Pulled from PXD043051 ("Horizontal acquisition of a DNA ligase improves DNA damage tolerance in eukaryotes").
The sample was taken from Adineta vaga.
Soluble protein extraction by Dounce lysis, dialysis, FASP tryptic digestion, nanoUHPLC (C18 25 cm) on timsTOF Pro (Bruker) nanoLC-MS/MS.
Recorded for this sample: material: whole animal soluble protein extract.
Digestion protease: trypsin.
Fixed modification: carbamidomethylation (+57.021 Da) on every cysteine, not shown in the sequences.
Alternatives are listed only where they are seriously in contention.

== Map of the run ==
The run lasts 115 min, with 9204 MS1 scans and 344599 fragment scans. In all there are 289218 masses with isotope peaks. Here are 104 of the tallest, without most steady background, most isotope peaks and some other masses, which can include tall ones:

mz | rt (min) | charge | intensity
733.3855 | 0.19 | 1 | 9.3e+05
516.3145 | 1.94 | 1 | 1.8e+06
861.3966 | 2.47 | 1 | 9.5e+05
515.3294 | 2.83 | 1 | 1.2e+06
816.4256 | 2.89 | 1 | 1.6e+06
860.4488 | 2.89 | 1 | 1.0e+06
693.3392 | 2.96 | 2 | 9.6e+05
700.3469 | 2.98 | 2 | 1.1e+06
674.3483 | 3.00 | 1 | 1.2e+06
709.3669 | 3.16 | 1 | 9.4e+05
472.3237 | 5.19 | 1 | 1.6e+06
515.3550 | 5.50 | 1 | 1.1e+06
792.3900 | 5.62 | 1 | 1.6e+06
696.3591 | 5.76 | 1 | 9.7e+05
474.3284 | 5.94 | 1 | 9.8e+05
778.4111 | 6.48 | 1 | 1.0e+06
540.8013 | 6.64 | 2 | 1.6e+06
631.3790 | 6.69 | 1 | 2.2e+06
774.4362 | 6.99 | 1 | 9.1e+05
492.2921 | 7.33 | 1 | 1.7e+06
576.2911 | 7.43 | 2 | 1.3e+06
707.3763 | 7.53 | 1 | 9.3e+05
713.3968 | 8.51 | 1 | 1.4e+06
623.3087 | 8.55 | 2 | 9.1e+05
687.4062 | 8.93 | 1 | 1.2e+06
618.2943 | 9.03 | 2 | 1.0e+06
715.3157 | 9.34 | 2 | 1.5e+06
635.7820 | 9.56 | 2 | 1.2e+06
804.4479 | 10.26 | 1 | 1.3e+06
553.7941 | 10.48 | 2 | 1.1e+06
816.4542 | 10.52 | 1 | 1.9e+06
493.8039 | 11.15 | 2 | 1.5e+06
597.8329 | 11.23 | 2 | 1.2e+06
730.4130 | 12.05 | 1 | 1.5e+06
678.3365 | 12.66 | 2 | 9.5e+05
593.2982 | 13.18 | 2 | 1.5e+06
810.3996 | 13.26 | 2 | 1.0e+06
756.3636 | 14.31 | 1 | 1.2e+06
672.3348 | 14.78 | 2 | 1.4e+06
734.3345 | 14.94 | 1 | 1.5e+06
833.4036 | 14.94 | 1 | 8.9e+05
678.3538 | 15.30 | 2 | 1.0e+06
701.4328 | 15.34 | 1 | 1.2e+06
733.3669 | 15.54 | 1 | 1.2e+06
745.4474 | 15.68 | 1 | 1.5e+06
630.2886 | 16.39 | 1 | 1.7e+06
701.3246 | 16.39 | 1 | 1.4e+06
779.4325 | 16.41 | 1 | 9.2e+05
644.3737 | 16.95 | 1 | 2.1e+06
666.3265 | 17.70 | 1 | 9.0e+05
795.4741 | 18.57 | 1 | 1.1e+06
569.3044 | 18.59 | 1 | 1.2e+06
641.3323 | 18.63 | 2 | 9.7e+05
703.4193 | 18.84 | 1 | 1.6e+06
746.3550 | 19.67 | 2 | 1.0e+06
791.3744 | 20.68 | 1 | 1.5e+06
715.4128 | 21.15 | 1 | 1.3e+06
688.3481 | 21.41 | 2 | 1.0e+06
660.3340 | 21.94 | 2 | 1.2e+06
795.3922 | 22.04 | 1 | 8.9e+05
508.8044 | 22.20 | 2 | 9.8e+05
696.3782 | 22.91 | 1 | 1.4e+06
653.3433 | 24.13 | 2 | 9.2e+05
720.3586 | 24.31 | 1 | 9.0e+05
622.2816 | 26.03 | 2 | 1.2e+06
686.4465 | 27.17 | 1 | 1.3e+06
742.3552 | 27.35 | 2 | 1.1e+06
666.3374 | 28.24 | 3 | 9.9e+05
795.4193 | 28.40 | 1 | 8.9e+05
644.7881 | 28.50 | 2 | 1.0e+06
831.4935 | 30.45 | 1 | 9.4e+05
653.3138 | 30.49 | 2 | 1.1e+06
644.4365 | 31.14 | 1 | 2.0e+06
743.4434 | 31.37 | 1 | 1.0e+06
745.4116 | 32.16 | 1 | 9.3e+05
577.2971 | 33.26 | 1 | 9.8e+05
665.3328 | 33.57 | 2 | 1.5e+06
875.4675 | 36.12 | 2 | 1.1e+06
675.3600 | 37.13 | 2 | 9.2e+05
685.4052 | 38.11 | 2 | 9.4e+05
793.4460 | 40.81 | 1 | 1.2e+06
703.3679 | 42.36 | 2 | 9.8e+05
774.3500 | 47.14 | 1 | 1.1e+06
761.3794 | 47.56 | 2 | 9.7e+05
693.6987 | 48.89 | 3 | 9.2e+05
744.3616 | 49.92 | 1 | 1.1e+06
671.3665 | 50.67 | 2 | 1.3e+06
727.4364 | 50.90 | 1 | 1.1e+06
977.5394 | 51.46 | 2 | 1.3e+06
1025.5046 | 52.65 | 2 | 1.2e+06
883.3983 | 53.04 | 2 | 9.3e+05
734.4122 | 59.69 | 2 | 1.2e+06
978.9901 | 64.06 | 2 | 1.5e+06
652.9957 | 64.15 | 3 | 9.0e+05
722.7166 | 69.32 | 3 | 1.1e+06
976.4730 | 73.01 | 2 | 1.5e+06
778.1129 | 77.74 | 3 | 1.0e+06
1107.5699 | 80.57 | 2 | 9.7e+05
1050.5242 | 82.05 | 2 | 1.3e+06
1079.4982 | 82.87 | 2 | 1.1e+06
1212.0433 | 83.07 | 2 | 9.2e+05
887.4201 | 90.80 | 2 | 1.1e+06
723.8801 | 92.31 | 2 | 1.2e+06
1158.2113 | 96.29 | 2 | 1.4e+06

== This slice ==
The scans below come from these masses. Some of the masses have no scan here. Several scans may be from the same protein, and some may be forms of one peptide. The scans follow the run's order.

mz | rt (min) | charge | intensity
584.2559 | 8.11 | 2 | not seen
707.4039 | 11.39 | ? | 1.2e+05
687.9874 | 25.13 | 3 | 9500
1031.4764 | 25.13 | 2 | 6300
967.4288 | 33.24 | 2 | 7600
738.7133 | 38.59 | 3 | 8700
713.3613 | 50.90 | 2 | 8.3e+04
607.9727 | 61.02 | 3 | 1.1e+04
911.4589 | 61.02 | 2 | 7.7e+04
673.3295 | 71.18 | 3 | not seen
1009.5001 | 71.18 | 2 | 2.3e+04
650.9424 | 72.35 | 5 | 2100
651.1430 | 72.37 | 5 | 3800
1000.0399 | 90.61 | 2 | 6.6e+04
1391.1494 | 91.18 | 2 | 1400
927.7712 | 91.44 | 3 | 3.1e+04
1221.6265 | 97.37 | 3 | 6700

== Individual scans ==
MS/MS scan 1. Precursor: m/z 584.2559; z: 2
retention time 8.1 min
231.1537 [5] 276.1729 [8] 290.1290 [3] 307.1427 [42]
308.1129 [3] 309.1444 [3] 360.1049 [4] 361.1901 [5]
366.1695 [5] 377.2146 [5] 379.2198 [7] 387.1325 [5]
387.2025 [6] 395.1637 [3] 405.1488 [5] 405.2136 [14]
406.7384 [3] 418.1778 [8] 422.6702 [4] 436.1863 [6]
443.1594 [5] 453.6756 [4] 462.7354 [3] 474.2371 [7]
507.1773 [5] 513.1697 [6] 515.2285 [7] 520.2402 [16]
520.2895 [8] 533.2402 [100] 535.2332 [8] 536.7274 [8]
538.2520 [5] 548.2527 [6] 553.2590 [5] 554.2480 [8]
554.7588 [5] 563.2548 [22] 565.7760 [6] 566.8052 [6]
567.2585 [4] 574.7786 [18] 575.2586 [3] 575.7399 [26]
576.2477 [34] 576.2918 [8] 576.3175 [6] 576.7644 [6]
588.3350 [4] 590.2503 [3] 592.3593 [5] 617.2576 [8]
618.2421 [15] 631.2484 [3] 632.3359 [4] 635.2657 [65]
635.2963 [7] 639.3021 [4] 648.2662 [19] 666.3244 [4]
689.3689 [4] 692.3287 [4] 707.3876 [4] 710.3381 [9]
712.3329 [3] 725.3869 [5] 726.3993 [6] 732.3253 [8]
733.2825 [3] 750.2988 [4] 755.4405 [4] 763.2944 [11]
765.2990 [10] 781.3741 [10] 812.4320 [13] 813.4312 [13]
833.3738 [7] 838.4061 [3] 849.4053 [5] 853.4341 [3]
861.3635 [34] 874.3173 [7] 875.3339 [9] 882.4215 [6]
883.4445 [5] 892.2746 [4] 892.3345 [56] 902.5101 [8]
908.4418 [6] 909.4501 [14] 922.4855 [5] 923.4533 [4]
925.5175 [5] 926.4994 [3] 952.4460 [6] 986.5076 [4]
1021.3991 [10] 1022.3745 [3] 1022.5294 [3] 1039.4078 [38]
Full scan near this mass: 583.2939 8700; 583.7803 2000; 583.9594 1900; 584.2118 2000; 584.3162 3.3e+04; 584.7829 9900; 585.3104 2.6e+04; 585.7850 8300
Call: KFEDDPECK (confident, 99%)
From: Cleavage and polyadenylation specific factor 3 (XAT740_LOCUS51725, A0A816D5X5, Adineta ricciae)
Ion assignments: b(2) 276.1729, y(2) 307.1427, internal EDD 360.1049, a(3) 377.2146, internal PEC 387.1325, b(3)-H2O 387.2025, b(3) 405.2136, y(3)-H2O 418.1778, b(7)-NH3++ 422.6702, y(3) 436.1863, y(4)-H2O 515.2285, b(4) 520.2402, y(4) 533.2402, p-NH3++ 575.7399, b(5)-H2O 617.2576, b(5)-NH3 618.2421, b(5) 635.2657, y(5) 648.2662, b(6) 732.3253, y(6) 763.2944, a(7) 833.3738, b(7) 861.3635, y(7)-H2O 874.3173, y(7) 892.3345, b(8) 1021.3991, y(8)-NH3 1022.3745, y(8) 1039.4078

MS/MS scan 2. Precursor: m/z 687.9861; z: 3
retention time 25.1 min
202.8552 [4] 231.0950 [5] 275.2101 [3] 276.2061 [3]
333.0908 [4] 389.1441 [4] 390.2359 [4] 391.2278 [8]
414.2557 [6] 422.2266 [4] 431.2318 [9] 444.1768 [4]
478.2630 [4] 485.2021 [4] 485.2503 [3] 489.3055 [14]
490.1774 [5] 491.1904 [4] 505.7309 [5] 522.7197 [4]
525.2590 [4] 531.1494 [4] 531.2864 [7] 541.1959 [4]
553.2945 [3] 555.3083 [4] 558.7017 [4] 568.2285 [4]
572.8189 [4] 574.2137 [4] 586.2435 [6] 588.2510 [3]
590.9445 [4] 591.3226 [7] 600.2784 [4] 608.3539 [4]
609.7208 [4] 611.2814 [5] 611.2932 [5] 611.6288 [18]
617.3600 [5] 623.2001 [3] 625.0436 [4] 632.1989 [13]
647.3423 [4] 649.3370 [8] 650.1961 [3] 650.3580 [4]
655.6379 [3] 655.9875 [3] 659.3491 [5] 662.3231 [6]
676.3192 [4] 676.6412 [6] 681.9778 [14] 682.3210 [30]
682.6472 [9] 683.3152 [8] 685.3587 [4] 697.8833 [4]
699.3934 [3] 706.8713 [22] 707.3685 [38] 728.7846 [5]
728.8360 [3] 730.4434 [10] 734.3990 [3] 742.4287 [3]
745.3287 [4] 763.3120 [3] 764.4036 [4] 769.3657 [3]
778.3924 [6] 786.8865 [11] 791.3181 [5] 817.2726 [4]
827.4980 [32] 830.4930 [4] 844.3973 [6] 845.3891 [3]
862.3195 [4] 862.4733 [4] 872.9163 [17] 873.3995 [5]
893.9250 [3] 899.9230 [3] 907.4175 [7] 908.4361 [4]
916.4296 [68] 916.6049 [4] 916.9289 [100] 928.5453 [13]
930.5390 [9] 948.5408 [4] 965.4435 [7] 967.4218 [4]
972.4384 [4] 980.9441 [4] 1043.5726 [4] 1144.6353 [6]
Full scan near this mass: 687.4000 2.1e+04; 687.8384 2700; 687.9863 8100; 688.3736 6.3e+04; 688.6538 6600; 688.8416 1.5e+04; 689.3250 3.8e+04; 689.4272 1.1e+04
Call: TESGDCPGNTDTPIQVN[Deamidated]KK (confident, 99%)
From: Cleavage and polyadenylation specific factor 3 (XAT740_LOCUS51725, A0A816D5X5, Adineta ricciae)
Ion assignments: b(2) 231.0950, y(2) 275.2101, y(3) 390.2359, y(7)++ 414.2557, internal PGNTD 485.2021, y(4) 489.3055, b(5) 490.1774, internal PIQVN[Deamidated] 553.2945, y(10)++ 572.8189, internal PGNTDT 586.2435, y(5) 617.3600, b(6)-H2O 632.1989, y(12)-H2O++ 649.3370, b(6) 650.1961, p-H2O+++ 681.9778, p-NH3+++ 682.3210, y(13)++ 706.8713, y(13)++ iso1 707.3685, y(6) 730.4434, y(14)++ 786.8865, y(7) 827.4980, y(15)++ 844.3973, y(16)++ 872.9163, y(17)-H2O++ 907.4175, y(17)++ 916.4296, y(17)++ iso1 916.9289, y(8) 928.5453, y(18)-NH3++ 972.4384, y(18)++ 980.9441, y(9) 1043.5726, y(10) 1144.6353

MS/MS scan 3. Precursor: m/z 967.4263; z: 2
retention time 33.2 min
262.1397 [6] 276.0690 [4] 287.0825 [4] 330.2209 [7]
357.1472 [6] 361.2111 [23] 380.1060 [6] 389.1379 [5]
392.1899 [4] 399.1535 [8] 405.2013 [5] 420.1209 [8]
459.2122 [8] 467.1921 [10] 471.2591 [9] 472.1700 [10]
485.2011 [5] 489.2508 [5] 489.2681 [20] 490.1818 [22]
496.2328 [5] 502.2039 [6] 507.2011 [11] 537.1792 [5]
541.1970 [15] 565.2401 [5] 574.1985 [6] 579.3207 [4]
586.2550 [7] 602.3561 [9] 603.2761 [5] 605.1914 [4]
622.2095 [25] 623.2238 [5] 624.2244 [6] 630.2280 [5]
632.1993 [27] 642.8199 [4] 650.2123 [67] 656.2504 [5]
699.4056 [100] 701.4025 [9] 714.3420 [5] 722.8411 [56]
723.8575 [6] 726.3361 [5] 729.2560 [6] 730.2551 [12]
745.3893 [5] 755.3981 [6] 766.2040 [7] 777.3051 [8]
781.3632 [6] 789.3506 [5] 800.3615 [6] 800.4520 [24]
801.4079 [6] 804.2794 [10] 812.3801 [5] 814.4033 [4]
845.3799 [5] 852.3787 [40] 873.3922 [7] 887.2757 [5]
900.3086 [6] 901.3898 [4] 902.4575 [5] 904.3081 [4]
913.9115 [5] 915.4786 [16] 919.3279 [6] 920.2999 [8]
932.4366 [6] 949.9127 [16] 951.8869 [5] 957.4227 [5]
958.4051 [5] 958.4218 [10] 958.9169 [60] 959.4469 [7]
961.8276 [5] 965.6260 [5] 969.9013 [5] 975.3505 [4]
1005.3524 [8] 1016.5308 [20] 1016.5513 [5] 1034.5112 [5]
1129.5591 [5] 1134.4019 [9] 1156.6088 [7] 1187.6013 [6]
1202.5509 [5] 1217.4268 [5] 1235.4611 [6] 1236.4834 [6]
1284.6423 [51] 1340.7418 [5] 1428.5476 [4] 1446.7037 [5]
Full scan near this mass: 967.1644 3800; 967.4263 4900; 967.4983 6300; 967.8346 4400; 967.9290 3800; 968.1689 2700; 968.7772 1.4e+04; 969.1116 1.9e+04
Compared with scan 2, this peptide measures about 128.10 Da lighter. The peaks in common include that scan's b(5). Moved by the same mass: scan 2's y(3) to 262.1397 (y(2) here), y(4) to 361.2111 (y(3) here), y(5) to 489.2681 (y(4) here), y(6) to 602.3561 (y(5) here), y(7) to 699.4056 (y(6) here).
Call: TESGDCPGNTDTPIQVN[Deamidated]K (confident, 98%)
From: Cleavage and polyadenylation specific factor 3 (XAT740_LOCUS51725, A0A816D5X5, Adineta ricciae)
Ion assignments: y(2) 262.1397, b(4)-H2O 357.1472, y(3) 361.2111, internal SGDC 420.1209, y(4)-H2O 471.2591, b(5)-H2O 472.1700, internal PGNTD 485.2011, y(4) 489.2681, b(5) 490.1818, y(5) 602.3561, b(6)-H2O 632.1993, y(12)++ 642.8199, b(6) 650.2123, y(6) 699.4056, y(13)++ 722.8411, b(7)-H2O 729.2560, y(15)-NH3++ 800.3615, y(7) 800.4520, b(8) 804.2794, y(16)++ 852.3787, b(9)-H2O 900.3086, y(8) 915.4786, p-H2O++ 958.4218, p-NH3++ 958.9169, y(9) 1016.5308, b(11) 1134.4019, y(11) 1187.6013, b(12)-H2O 1217.4268, b(12) 1235.4611, y(12) 1284.6423, b(14)-NH3 1428.5476

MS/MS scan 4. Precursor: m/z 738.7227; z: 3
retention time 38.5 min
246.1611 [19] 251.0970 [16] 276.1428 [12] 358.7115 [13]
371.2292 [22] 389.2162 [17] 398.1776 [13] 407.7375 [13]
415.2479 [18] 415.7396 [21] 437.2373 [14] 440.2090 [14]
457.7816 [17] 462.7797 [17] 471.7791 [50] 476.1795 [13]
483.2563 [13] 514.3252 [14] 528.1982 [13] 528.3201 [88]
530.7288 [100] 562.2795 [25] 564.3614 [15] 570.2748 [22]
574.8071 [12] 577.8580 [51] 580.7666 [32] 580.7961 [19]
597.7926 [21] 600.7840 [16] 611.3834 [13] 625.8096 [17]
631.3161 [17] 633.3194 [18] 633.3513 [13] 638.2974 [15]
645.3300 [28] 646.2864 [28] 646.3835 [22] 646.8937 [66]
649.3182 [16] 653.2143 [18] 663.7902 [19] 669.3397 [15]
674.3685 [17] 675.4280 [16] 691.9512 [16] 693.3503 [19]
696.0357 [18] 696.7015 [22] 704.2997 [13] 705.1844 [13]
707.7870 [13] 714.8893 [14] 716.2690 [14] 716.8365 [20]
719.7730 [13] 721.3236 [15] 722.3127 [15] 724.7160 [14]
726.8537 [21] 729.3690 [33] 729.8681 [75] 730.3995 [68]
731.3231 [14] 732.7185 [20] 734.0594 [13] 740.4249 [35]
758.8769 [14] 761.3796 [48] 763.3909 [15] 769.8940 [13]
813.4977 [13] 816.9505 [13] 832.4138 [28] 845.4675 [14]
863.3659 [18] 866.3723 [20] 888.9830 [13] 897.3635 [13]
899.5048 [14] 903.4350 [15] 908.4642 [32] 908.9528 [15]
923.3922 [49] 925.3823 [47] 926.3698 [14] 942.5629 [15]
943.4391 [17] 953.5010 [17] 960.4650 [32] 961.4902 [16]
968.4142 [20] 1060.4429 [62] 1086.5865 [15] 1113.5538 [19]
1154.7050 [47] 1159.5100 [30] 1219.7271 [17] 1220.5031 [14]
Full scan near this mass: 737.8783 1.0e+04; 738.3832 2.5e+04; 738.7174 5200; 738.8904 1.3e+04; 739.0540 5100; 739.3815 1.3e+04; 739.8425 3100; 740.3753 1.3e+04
Call: ELRPPHVILVHGESTEMNR (probable, 90%)
From: Cleavage and polyadenylation specific factor 3 (XAT740_LOCUS51725, A0A816D5X5, Adineta ricciae)
Ion assignments: b(8)-H2O++ 462.7797, b(8)++ 471.7791, internal TEMN 476.1795, b(9)++ 528.3201, y(9)++ 530.7288, b(10)++ 577.8580, b(11)++ 646.3835, y(12)++ 693.3503, b(6) 730.3995, p-H2O+++ 732.7185, y(7) 866.3723, b(16)-H2O++ 888.9830, y(16)++ 908.4642, y(8) 923.3922, b(8) 942.5629, y(9) 1060.4429, b(10) 1154.7050, y(10) 1159.5100

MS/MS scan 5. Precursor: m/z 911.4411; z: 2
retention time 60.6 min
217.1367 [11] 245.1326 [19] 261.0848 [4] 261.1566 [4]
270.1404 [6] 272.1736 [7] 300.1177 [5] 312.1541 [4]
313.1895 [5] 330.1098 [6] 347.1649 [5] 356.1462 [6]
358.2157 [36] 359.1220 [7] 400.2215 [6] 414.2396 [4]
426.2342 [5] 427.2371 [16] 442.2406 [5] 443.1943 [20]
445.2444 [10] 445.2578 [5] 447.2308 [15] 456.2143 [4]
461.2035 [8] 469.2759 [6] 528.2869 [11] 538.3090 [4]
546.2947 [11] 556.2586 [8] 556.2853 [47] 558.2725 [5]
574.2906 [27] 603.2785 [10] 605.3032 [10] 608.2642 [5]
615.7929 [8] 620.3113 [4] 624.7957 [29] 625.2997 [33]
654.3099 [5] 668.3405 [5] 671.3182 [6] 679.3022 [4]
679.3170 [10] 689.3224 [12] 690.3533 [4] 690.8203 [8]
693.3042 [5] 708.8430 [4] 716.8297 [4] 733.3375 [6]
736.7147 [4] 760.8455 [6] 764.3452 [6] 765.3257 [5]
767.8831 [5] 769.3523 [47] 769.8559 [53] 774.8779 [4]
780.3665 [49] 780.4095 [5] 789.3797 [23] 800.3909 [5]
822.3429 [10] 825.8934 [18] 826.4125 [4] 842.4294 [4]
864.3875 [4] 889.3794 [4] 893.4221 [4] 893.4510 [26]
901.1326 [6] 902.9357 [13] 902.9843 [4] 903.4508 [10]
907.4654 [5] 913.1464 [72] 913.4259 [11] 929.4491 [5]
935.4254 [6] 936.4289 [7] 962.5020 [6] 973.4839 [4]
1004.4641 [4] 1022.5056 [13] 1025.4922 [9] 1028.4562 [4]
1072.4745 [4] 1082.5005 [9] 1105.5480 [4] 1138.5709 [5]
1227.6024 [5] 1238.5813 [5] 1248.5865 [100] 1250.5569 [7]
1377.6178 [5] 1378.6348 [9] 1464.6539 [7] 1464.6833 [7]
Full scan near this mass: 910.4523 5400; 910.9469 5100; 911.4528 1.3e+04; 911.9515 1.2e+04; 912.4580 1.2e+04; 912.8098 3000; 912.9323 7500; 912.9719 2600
Call: MILSEPEEITTM[Oxidation]GGQR[Methyl] (probable, 85%); else something else (unlikely, 15%)
From: Cleavage and polyadenylation specific factor 3 (XAT740_LOCUS51725, A0A816D5X5, Adineta ricciae)
Ion assignments: a(2) 217.1367, b(2) 245.1326, internal EPE 356.1462, b(3) 358.2157, b(4)-H2O 427.2371, b(4) 445.2444, y(8)++ 447.2308, a(5) 546.2947, b(5)-H2O 556.2853, b(5) 574.2906, y(11)-H2O++ 615.7929, y(11)++ 624.7957, y(11)++ iso1 625.2997, y(6) 679.3170, y(12)++ 689.3224, y(7) 780.3665, y(14)++ 789.3797, b(7) 800.3909, y(8) 893.4510, p-NH3++ 902.9357, y(9)-H2O 1004.4641, y(9) 1022.5056, y(11) 1248.5865, y(12) 1377.6178, y(13) 1464.6539

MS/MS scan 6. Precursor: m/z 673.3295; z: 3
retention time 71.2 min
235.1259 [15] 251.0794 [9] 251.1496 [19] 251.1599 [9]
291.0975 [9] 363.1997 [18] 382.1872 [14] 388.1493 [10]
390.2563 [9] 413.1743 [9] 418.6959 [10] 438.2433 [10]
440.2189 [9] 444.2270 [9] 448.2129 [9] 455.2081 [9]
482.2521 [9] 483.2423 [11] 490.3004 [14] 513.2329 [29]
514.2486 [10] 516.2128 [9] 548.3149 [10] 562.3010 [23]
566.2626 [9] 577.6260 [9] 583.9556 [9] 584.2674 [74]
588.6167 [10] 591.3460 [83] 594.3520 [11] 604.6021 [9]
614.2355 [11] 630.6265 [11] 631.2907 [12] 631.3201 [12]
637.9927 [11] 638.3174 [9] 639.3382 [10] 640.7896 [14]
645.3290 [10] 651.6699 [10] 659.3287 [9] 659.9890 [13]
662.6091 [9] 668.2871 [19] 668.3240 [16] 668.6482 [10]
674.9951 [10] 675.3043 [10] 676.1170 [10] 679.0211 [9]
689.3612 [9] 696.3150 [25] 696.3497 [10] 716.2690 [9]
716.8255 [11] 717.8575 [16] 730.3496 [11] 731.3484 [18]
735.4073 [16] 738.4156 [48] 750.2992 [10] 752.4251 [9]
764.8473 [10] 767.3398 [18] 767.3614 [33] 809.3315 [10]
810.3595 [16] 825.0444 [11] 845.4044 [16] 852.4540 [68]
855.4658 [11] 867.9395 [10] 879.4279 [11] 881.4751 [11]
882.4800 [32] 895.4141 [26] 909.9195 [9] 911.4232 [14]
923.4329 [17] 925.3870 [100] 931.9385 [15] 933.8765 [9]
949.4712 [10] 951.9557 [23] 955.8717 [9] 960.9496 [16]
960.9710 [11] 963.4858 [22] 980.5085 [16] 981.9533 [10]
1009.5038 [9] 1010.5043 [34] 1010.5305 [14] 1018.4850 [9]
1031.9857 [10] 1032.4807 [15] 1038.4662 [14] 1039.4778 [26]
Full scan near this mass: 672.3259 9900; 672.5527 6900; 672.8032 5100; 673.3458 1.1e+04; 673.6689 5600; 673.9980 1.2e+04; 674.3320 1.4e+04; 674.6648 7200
Call: LHMMAPEDLQNFTTLTR (confident, 99%)
From: Cleavage and polyadenylation specific factor 3 (XAT740_LOCUS51725, A0A816D5X5, Adineta ricciae)
Ion assignments: b(2) 251.1496, b(3) 382.1872, y(8)-NH3++ 482.2521, y(4) 490.3004, b(4) 513.2329, b(5)-H2O 566.2626, b(5) 584.2674, y(5) 591.3460, b(11)++ 640.7896, y(12)++ 717.8575, y(6) 738.4156, b(13)++ 764.8473, b(7) 810.3595, y(7) 852.4540, b(8) 925.3870, y(8)-NH3 963.4858, y(8) 980.5085, b(9) 1038.4662

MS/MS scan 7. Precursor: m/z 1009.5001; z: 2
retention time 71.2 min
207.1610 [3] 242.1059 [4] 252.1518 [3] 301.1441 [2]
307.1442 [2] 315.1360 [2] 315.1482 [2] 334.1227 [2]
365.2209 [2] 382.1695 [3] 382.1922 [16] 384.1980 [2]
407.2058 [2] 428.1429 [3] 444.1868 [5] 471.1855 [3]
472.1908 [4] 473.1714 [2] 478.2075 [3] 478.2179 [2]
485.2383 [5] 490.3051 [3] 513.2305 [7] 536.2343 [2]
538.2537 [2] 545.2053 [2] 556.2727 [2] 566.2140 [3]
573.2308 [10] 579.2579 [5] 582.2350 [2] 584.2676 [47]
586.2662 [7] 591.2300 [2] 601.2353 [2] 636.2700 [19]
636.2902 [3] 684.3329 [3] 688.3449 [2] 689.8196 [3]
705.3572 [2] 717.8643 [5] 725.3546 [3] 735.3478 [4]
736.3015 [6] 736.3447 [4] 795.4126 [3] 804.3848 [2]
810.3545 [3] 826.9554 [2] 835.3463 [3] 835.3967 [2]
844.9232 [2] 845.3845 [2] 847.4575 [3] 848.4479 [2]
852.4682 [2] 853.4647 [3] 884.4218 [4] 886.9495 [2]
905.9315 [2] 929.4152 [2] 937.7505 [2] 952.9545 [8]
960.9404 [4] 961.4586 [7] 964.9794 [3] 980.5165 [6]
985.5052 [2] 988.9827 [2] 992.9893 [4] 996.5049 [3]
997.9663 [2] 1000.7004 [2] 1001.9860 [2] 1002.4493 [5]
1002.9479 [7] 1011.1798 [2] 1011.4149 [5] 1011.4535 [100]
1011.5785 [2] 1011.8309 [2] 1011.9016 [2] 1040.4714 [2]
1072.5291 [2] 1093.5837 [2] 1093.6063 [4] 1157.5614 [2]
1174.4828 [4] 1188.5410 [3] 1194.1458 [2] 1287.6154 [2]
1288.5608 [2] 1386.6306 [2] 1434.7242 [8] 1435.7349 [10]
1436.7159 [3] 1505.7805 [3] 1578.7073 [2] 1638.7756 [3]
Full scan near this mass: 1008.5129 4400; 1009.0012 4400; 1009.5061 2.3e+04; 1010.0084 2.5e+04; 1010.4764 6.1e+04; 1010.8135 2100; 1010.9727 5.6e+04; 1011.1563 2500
The same neutral mass as scan 6, at another charge and at about the same time. Recurring here: that scan's b(3), b(4), b(5), b(7), y(4), y(7), y(8) and y(12)++.
Call: LHMMAPEDLQNFTTLTR (confident, 99%)
From: Cleavage and polyadenylation specific factor 3 (XAT740_LOCUS51725, A0A816D5X5, Adineta ricciae)
Ion assignments: b(3) 382.1922, internal HMMA 471.1855, a(4) 485.2383, y(4) 490.3051, b(4) 513.2305, a(5) 556.2727, b(5) 584.2676, y(12)++ 717.8643, b(7) 810.3545, y(7) 852.4682, y(15)++ 884.4218, y(16)++ 952.9545, y(8) 980.5165, y(9) 1093.6063, y(12) 1434.7242, y(12) iso1 1435.7349, y(13) 1505.7805

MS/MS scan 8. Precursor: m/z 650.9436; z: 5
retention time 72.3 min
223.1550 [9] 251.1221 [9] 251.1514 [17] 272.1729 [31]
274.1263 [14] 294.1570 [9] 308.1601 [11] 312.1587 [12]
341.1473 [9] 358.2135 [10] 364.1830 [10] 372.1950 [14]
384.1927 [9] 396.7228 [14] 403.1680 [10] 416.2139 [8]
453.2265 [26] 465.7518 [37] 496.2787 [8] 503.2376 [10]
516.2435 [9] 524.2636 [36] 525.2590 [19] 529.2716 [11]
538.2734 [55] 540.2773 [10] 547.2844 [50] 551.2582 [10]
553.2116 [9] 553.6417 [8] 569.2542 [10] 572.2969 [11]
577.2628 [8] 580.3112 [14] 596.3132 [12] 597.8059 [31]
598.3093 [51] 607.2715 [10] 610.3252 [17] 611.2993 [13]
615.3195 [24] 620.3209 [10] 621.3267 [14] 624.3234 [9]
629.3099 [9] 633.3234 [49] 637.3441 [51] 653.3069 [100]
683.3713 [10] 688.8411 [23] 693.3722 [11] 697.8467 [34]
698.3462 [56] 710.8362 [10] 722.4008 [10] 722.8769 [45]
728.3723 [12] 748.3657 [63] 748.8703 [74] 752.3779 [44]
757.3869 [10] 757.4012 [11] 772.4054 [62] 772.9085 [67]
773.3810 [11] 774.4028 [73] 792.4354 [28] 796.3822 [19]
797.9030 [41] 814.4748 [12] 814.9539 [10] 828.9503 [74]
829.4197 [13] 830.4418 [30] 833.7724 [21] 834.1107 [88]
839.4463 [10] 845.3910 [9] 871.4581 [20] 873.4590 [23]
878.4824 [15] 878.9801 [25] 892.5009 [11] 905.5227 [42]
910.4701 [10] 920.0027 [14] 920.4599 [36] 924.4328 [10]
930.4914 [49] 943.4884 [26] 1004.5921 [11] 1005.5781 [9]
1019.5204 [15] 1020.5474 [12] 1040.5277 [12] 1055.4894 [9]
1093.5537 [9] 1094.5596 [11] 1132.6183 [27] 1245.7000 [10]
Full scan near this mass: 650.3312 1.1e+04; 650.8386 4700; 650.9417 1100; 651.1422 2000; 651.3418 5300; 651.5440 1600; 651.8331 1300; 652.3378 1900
Call: HLMAAEVPNLRPDVLVTEATYGVHVHEPR (confident, 99%)
From: Cleavage and polyadenylation specific factor 3 (XAT740_LOCUS51725, A0A816D5X5, Adineta ricciae)
Ion assignments: a(2) 223.1550, b(2) 251.1514, y(2) 272.1729, internal GVH 294.1570, b(3)-H2O 364.1830, y(3)-NH3 384.1927, internal MAAE 403.1680, b(8)-H2O++ 416.2139, b(4) 453.2265, y(8)++ 465.7518, internal HVHE 503.2376, b(5) 524.2636, y(4) 538.2734, y(9)++ 547.2844, y(10)++ 597.8059, y(5)-NH3 620.3209, y(11)-H2O++ 624.3234, y(11)++ 633.3234, y(5) 637.3441, b(6) 653.3069, y(12)-H2O++ 688.8411, internal PNLRPD 693.3722, y(12)++ 697.8467, y(12)++ iso1 698.3462, b(13)++ 722.8769, y(13)++ 748.3657, y(13)++ iso1 748.8703, b(7) 752.3779, b(14)++ 772.4054, b(14)++ iso1 772.9085, y(6) 774.4028, y(14)++ 797.9030, b(15)++ 828.9503, y(22)+++ 833.7724, y(7) 873.4590, b(16)++ 878.4824, b(16)++ iso1 878.9801, b(17)-H2O++ 920.0027, y(8) 930.4914, b(19)-NH3++ 1020.5474, y(9) 1093.5537, y(9) iso1 1094.5596

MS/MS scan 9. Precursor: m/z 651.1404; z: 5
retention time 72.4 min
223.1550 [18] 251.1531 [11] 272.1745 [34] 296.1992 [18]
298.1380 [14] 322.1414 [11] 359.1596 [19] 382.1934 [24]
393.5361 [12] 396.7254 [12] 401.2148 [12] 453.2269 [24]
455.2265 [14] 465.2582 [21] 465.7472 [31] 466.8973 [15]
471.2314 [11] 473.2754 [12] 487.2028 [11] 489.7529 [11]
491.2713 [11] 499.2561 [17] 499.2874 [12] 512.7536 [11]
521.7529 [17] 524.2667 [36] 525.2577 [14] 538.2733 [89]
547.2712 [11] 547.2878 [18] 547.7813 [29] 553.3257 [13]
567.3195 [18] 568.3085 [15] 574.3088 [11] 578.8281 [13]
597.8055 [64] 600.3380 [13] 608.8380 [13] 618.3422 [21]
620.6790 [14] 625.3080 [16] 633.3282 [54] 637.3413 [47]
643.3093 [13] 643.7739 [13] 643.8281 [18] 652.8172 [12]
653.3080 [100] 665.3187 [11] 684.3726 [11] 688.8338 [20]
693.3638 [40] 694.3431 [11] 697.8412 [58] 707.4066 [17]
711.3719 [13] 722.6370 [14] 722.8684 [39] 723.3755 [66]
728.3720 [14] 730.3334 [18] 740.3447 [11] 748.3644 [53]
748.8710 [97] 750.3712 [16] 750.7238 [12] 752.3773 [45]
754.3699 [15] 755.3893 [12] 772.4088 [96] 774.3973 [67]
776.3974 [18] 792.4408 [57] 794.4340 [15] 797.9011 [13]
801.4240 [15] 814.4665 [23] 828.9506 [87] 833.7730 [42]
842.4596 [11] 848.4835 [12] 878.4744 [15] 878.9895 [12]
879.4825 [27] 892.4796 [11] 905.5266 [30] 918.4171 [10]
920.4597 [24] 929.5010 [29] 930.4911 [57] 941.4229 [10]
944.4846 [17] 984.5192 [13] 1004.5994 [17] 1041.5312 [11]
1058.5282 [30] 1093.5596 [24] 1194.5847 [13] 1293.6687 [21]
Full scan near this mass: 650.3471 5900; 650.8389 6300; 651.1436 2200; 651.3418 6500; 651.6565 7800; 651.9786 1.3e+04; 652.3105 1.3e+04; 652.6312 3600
Call: HLMAAEVPNLRPDVLVTEATYGVHVHEPR at M+1 (probable, 85%); else something else (unlikely, 15%)
From: Cleavage and polyadenylation specific factor 3 (XAT740_LOCUS51725, A0A816D5X5, Adineta ricciae)
Ion assignments: a(2) 223.1550, b(2) 251.1531, y(2) 272.1745, internal TYG 322.1414, b(3) 382.1934, y(3) 401.2148, b(4) 453.2269, y(8)++ 465.7472, y(13)+++ 499.2561, b(5) 524.2667, y(4) 538.2733, y(9)++ 547.2878, y(10)++ 597.8055, y(11)++ 633.3282, y(5) 637.3413, b(6) 653.3080, y(12)-H2O++ 688.8338, internal PNLRPD 693.3638, y(12)++ 697.8412, b(13)++ 722.8684, b(13)++ iso1 723.3755, y(13)++ 748.3644, y(13)++ iso1 748.8710, b(7) 752.3773, b(14)++ 772.4088, y(6) 774.3973, y(14)++ 797.9011, y(21)+++ 801.4240, b(15)++ 828.9506, y(22)+++ 833.7730, b(16)++ 878.4744, y(8) 930.4911, b(18)-H2O++ 984.5192, b(10)-H2O 1058.5282, y(9) 1093.5596, y(10) 1194.5847

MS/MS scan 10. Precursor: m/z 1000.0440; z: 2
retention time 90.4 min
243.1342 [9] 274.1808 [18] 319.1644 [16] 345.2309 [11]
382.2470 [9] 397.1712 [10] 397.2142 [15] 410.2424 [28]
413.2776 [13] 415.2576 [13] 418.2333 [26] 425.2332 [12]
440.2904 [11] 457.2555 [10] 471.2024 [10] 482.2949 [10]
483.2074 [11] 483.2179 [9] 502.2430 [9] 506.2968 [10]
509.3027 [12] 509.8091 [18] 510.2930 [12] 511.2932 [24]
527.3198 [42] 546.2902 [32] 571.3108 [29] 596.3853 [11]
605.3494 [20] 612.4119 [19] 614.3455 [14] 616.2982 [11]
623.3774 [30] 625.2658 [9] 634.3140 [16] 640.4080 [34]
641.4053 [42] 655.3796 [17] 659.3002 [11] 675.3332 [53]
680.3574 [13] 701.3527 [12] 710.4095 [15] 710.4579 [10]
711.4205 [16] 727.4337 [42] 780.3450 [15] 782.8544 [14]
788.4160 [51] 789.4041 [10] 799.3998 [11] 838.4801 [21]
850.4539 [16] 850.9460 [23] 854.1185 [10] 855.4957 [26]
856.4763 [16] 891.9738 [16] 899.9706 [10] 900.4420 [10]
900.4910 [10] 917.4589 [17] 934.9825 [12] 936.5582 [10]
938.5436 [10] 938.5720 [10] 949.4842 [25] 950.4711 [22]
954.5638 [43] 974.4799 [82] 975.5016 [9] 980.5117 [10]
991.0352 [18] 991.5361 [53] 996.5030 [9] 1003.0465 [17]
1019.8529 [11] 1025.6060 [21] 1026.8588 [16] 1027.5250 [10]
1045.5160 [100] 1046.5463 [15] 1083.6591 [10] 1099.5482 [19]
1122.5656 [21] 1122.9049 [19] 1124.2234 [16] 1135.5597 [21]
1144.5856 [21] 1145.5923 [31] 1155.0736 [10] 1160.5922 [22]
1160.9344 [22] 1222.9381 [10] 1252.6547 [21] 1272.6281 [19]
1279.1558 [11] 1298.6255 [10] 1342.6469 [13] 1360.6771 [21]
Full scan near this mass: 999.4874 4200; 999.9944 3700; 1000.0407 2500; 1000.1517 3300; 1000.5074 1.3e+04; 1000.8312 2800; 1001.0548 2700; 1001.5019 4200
Call: SLVLNLSQVAGELEQVGDK (confident, 99%)
From: Cleavage and polyadenylation specific factor 3 (XAT740_LOCUS51725, A0A816D5X5, Adineta ricciae)
Ion assignments: internal EL 243.1342, y(3) 319.1644, b(4) 413.2776, y(4) 418.2333, internal LVLN 440.2904, b(5)-H2O 509.3027, b(5)-NH3 510.2930, b(5) 527.3198, y(5) 546.2902, a(6) 612.4119, b(6)-NH3 623.3774, b(6) 640.4080, y(6) 675.3332, b(7)-NH3 710.4095, b(7) 727.4337, y(7) 788.4160, b(8)-NH3 838.4801, y(16)++ 850.4539, b(8) 855.4957, y(17)++ 899.9706, y(8)-NH3 900.4420, y(8) 917.4589, b(9)-H2O 936.5582, b(9) 954.5638, y(9) 974.4799, p-H2O++ 991.0352, p-NH3++ 991.5361, b(10) 1025.6060, y(10) 1045.5160, y(11) 1144.5856, y(13)-NH3 1342.6469
Probably mixed in: VTIEGAEYWDSAASLMVR (2+, m/z 999.49): b(6) 571.3108, y(5) 605.3494, y(9) 949.4842, y(10) 1135.5597, y(11) 1298.6255

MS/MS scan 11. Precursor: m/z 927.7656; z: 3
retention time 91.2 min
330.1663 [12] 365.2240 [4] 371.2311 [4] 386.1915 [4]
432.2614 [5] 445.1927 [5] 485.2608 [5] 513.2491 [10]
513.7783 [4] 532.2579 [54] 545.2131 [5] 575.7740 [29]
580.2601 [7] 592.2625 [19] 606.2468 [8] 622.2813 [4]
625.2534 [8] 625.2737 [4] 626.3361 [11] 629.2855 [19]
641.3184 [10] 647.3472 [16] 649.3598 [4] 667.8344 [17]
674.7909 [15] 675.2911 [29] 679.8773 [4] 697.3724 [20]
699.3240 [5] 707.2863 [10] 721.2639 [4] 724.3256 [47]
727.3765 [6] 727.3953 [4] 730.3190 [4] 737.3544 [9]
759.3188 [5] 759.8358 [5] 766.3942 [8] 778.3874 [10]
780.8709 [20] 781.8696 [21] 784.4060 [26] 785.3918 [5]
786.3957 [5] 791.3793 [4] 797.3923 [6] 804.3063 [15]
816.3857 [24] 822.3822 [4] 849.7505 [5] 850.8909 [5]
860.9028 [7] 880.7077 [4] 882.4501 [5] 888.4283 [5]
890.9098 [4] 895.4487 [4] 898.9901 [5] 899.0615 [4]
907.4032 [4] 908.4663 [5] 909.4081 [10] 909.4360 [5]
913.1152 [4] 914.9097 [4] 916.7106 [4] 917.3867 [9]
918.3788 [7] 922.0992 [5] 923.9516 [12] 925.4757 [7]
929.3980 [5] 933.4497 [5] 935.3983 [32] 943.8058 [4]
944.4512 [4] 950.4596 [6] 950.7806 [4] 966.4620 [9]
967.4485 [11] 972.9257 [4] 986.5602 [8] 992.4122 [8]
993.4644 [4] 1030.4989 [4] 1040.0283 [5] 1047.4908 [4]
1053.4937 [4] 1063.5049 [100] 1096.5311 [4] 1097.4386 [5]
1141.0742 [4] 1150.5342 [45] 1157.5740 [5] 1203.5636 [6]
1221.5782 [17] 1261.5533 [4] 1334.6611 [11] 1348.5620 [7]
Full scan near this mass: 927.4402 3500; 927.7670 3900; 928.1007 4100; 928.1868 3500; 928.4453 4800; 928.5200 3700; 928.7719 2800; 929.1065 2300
Call: TIDDFDDIGPCVVLASPGMMQSGLSR (confident, 99%)
From: Cleavage and polyadenylation specific factor 3 (XAT740_LOCUS51725, A0A816D5X5, Adineta ricciae)
Ion assignments: b(3) 330.1663, internal VLAS 371.2311, y(4) 432.2614, b(4) 445.1927, y(10)++ 532.2579, y(11)++ 575.7740, b(5) 592.2625, y(6) 647.3472, y(13)++ 667.8344, b(6) 707.2863, y(7) 778.3874, b(7)-H2O 804.3063, y(17)++ 895.4487, a(8) 907.4032, y(8) 909.4360, b(8)-H2O 917.3867, p-NH3+++ 922.0992, y(18)++ 923.9516, b(8) 935.3983, y(9) 966.4620, b(9) 992.4122, y(10) 1063.5049, y(11) 1150.5342, y(12)-H2O 1203.5636, y(12) 1221.5782, y(13) 1334.6611, b(12) 1348.5620

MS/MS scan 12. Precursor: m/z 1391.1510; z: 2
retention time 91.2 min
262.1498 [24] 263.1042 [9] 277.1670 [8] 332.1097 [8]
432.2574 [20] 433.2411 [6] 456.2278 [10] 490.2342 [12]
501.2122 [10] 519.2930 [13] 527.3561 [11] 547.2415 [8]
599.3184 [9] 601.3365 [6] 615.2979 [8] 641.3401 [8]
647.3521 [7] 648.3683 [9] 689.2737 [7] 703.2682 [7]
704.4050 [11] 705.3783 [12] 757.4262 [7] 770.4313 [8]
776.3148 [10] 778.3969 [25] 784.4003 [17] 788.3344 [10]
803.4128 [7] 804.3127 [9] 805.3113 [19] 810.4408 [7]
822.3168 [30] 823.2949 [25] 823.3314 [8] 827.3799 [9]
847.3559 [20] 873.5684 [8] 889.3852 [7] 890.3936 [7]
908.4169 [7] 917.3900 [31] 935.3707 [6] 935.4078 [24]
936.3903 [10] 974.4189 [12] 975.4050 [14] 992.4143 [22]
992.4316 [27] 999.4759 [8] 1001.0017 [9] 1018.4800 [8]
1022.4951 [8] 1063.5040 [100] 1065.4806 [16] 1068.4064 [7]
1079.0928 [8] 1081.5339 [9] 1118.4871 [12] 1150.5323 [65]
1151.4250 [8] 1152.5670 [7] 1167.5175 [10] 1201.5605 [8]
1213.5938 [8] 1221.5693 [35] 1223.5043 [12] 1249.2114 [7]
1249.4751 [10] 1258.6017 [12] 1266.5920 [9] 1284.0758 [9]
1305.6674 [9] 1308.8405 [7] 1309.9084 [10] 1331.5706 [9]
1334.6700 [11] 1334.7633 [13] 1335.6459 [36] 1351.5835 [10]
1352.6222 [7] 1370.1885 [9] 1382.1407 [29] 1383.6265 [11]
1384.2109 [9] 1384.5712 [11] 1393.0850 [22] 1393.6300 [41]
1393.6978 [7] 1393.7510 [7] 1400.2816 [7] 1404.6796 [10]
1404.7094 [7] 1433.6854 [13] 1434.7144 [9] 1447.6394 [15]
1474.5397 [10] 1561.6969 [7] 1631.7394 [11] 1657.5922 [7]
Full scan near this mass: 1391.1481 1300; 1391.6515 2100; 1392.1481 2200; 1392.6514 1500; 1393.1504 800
Same neutral mass as scan 11, in a different charge state and at about the same time. The peaks in common include that scan's b(9), y(4), y(6), y(7), y(10), y(11), y(12) and y(13).
Call: TIDDFDDIGPCVVLASPGMMQSGLSR (confident, 99%)
From: Cleavage and polyadenylation specific factor 3 (XAT740_LOCUS51725, A0A816D5X5, Adineta ricciae)
Ion assignments: y(2) 262.1498, y(4) 432.2574, internal PCVV 456.2278, y(5) 519.2930, y(6) 647.3521, b(6)-H2O 689.2737, y(7) 778.3969, b(7)-H2O 804.3127, b(7) 822.3168, b(8)-H2O 917.3900, b(8) 935.4078, b(9)-H2O 974.4189, b(9) 992.4143, y(10) 1063.5040, y(11) 1150.5323, y(12) 1221.5693, y(24)++ 1284.0758, y(13) 1334.6700, p-H2O++ 1382.1407, b(13) 1447.6394, b(15) 1631.7394

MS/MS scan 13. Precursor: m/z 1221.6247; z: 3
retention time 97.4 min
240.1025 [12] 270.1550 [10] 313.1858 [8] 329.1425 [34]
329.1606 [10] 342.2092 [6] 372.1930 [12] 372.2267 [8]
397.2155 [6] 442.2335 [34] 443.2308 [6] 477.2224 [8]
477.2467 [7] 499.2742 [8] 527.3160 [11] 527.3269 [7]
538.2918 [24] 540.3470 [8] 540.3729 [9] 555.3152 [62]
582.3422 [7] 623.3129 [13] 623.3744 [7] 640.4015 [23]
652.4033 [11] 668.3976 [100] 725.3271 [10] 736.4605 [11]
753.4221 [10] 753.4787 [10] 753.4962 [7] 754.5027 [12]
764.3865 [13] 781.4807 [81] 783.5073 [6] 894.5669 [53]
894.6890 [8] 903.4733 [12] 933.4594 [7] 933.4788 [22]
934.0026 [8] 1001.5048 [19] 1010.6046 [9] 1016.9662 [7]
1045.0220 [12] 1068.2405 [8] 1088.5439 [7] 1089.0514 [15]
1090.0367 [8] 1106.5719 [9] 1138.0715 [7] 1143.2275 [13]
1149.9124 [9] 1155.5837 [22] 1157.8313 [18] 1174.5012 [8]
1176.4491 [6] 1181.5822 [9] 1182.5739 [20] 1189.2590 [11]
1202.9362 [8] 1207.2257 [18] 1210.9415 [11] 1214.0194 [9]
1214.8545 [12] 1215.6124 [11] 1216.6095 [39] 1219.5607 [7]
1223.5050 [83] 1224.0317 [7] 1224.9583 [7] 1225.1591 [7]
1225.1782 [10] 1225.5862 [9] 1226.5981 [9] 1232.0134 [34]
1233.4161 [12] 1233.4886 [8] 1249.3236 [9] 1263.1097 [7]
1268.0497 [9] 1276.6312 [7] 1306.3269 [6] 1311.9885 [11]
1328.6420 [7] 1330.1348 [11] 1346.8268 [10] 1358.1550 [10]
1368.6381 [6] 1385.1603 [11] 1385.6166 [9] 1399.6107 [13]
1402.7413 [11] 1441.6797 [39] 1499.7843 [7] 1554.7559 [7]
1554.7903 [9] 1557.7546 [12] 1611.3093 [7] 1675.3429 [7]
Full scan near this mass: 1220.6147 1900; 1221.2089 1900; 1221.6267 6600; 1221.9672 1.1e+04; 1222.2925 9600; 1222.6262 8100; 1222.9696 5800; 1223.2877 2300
Call: AQELLLILDEYWALHPELHEIPIYYASSLAK with an aluminium ion in place of three protons (+23.958 Da); the site is not settled (possible, 40%); else something else (possible, 60%)
From: a variant or close relative of Cleavage and polyadenylation specific factor 3 (XAT740_LOCUS51725, A0A816D5X5, Adineta ricciae), if the peptide is right
Ion assignments: b(3) 329.1425, b(4) 442.2335, internal HEIP 477.2467, y(9)-H2O++ 499.2742, a(5) 527.3160, b(5)-NH3 538.2918, b(5) 555.3152, a(6) 640.4015, b(6) 668.3976, b(7) 781.4807, b(8) 894.5669, y(19)++ 1088.5439, y(19)++ iso1 1089.0514, y(20)++ 1181.5822, p-H2O+++ 1215.6124, y(21)++ 1263.1097, y(23)++ 1385.1603, y(24)++ 1441.6797, y(26)++ 1554.7903, y(27)++ 1611.3093

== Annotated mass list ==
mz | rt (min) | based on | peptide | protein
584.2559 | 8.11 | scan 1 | KFEDDPECK | Cleavage and polyadenylation specific factor 3 (A0A816D5X5)
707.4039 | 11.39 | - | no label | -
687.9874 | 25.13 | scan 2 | TESGDCPGNTDTPIQVN[Deamidated]KK | Cleavage and polyadenylation specific factor 3 (A0A816D5X5)
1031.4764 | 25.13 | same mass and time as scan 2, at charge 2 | TESGDCPGNTDTPIQVN[Deamidated]KK | Cleavage and polyadenylation specific factor 3 (A0A816D5X5)
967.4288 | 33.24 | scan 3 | TESGDCPGNTDTPIQVN[Deamidated]K | Cleavage and polyadenylation specific factor 3 (A0A816D5X5)
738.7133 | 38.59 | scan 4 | ELRPPHVILVHGESTEMNR | Cleavage and polyadenylation specific factor 3 (A0A816D5X5)
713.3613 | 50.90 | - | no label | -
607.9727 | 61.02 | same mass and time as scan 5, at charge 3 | MILSEPEEITTM[Oxidation]GGQR[Methyl] | Cleavage and polyadenylation specific factor 3 (A0A816D5X5)
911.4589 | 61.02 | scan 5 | MILSEPEEITTM[Oxidation]GGQR[Methyl] | Cleavage and polyadenylation specific factor 3 (A0A816D5X5)
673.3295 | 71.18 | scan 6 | LHMMAPEDLQNFTTLTR | Cleavage and polyadenylation specific factor 3 (A0A816D5X5)
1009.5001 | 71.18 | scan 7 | LHMMAPEDLQNFTTLTR | Cleavage and polyadenylation specific factor 3 (A0A816D5X5)
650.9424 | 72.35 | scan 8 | HLMAAEVPNLRPDVLVTEATYGVHVHEPR | Cleavage and polyadenylation specific factor 3 (A0A816D5X5)
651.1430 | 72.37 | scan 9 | HLMAAEVPNLRPDVLVTEATYGVHVHEPR at M+1 | Cleavage and polyadenylation specific factor 3 (A0A816D5X5)
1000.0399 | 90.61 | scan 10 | SLVLNLSQVAGELEQVGDK | Cleavage and polyadenylation specific factor 3 (A0A816D5X5)
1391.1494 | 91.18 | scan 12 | TIDDFDDIGPCVVLASPGMMQSGLSR | Cleavage and polyadenylation specific factor 3 (A0A816D5X5)
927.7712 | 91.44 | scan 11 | TIDDFDDIGPCVVLASPGMMQSGLSR | Cleavage and polyadenylation specific factor 3 (A0A816D5X5)
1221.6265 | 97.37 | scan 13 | AQELLLILDEYWALHPELHEIPIYYASSLAK and an aluminium ion in place of three protons (+23.958 Da), position not fixed by the fragments (only a guess) | a variant or close relative of Cleavage and polyadenylation specific factor 3 (A0A816D5X5), if the peptide is right

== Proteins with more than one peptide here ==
- Scans 1, 2, 3, 4, 5, 6, 7, 8, 9, 10, 11 and 12: 9 peptides of Cleavage and polyadenylation specific factor 3 (XAT740_LOCUS51725, A0A816D5X5, Adineta ricciae). These scans cover residues 141-169, 267-292, 320-335, 362-380, 388-396, 446-462, 479-497 and 541-559 of its 637 residues. Scan 13 may belong here too.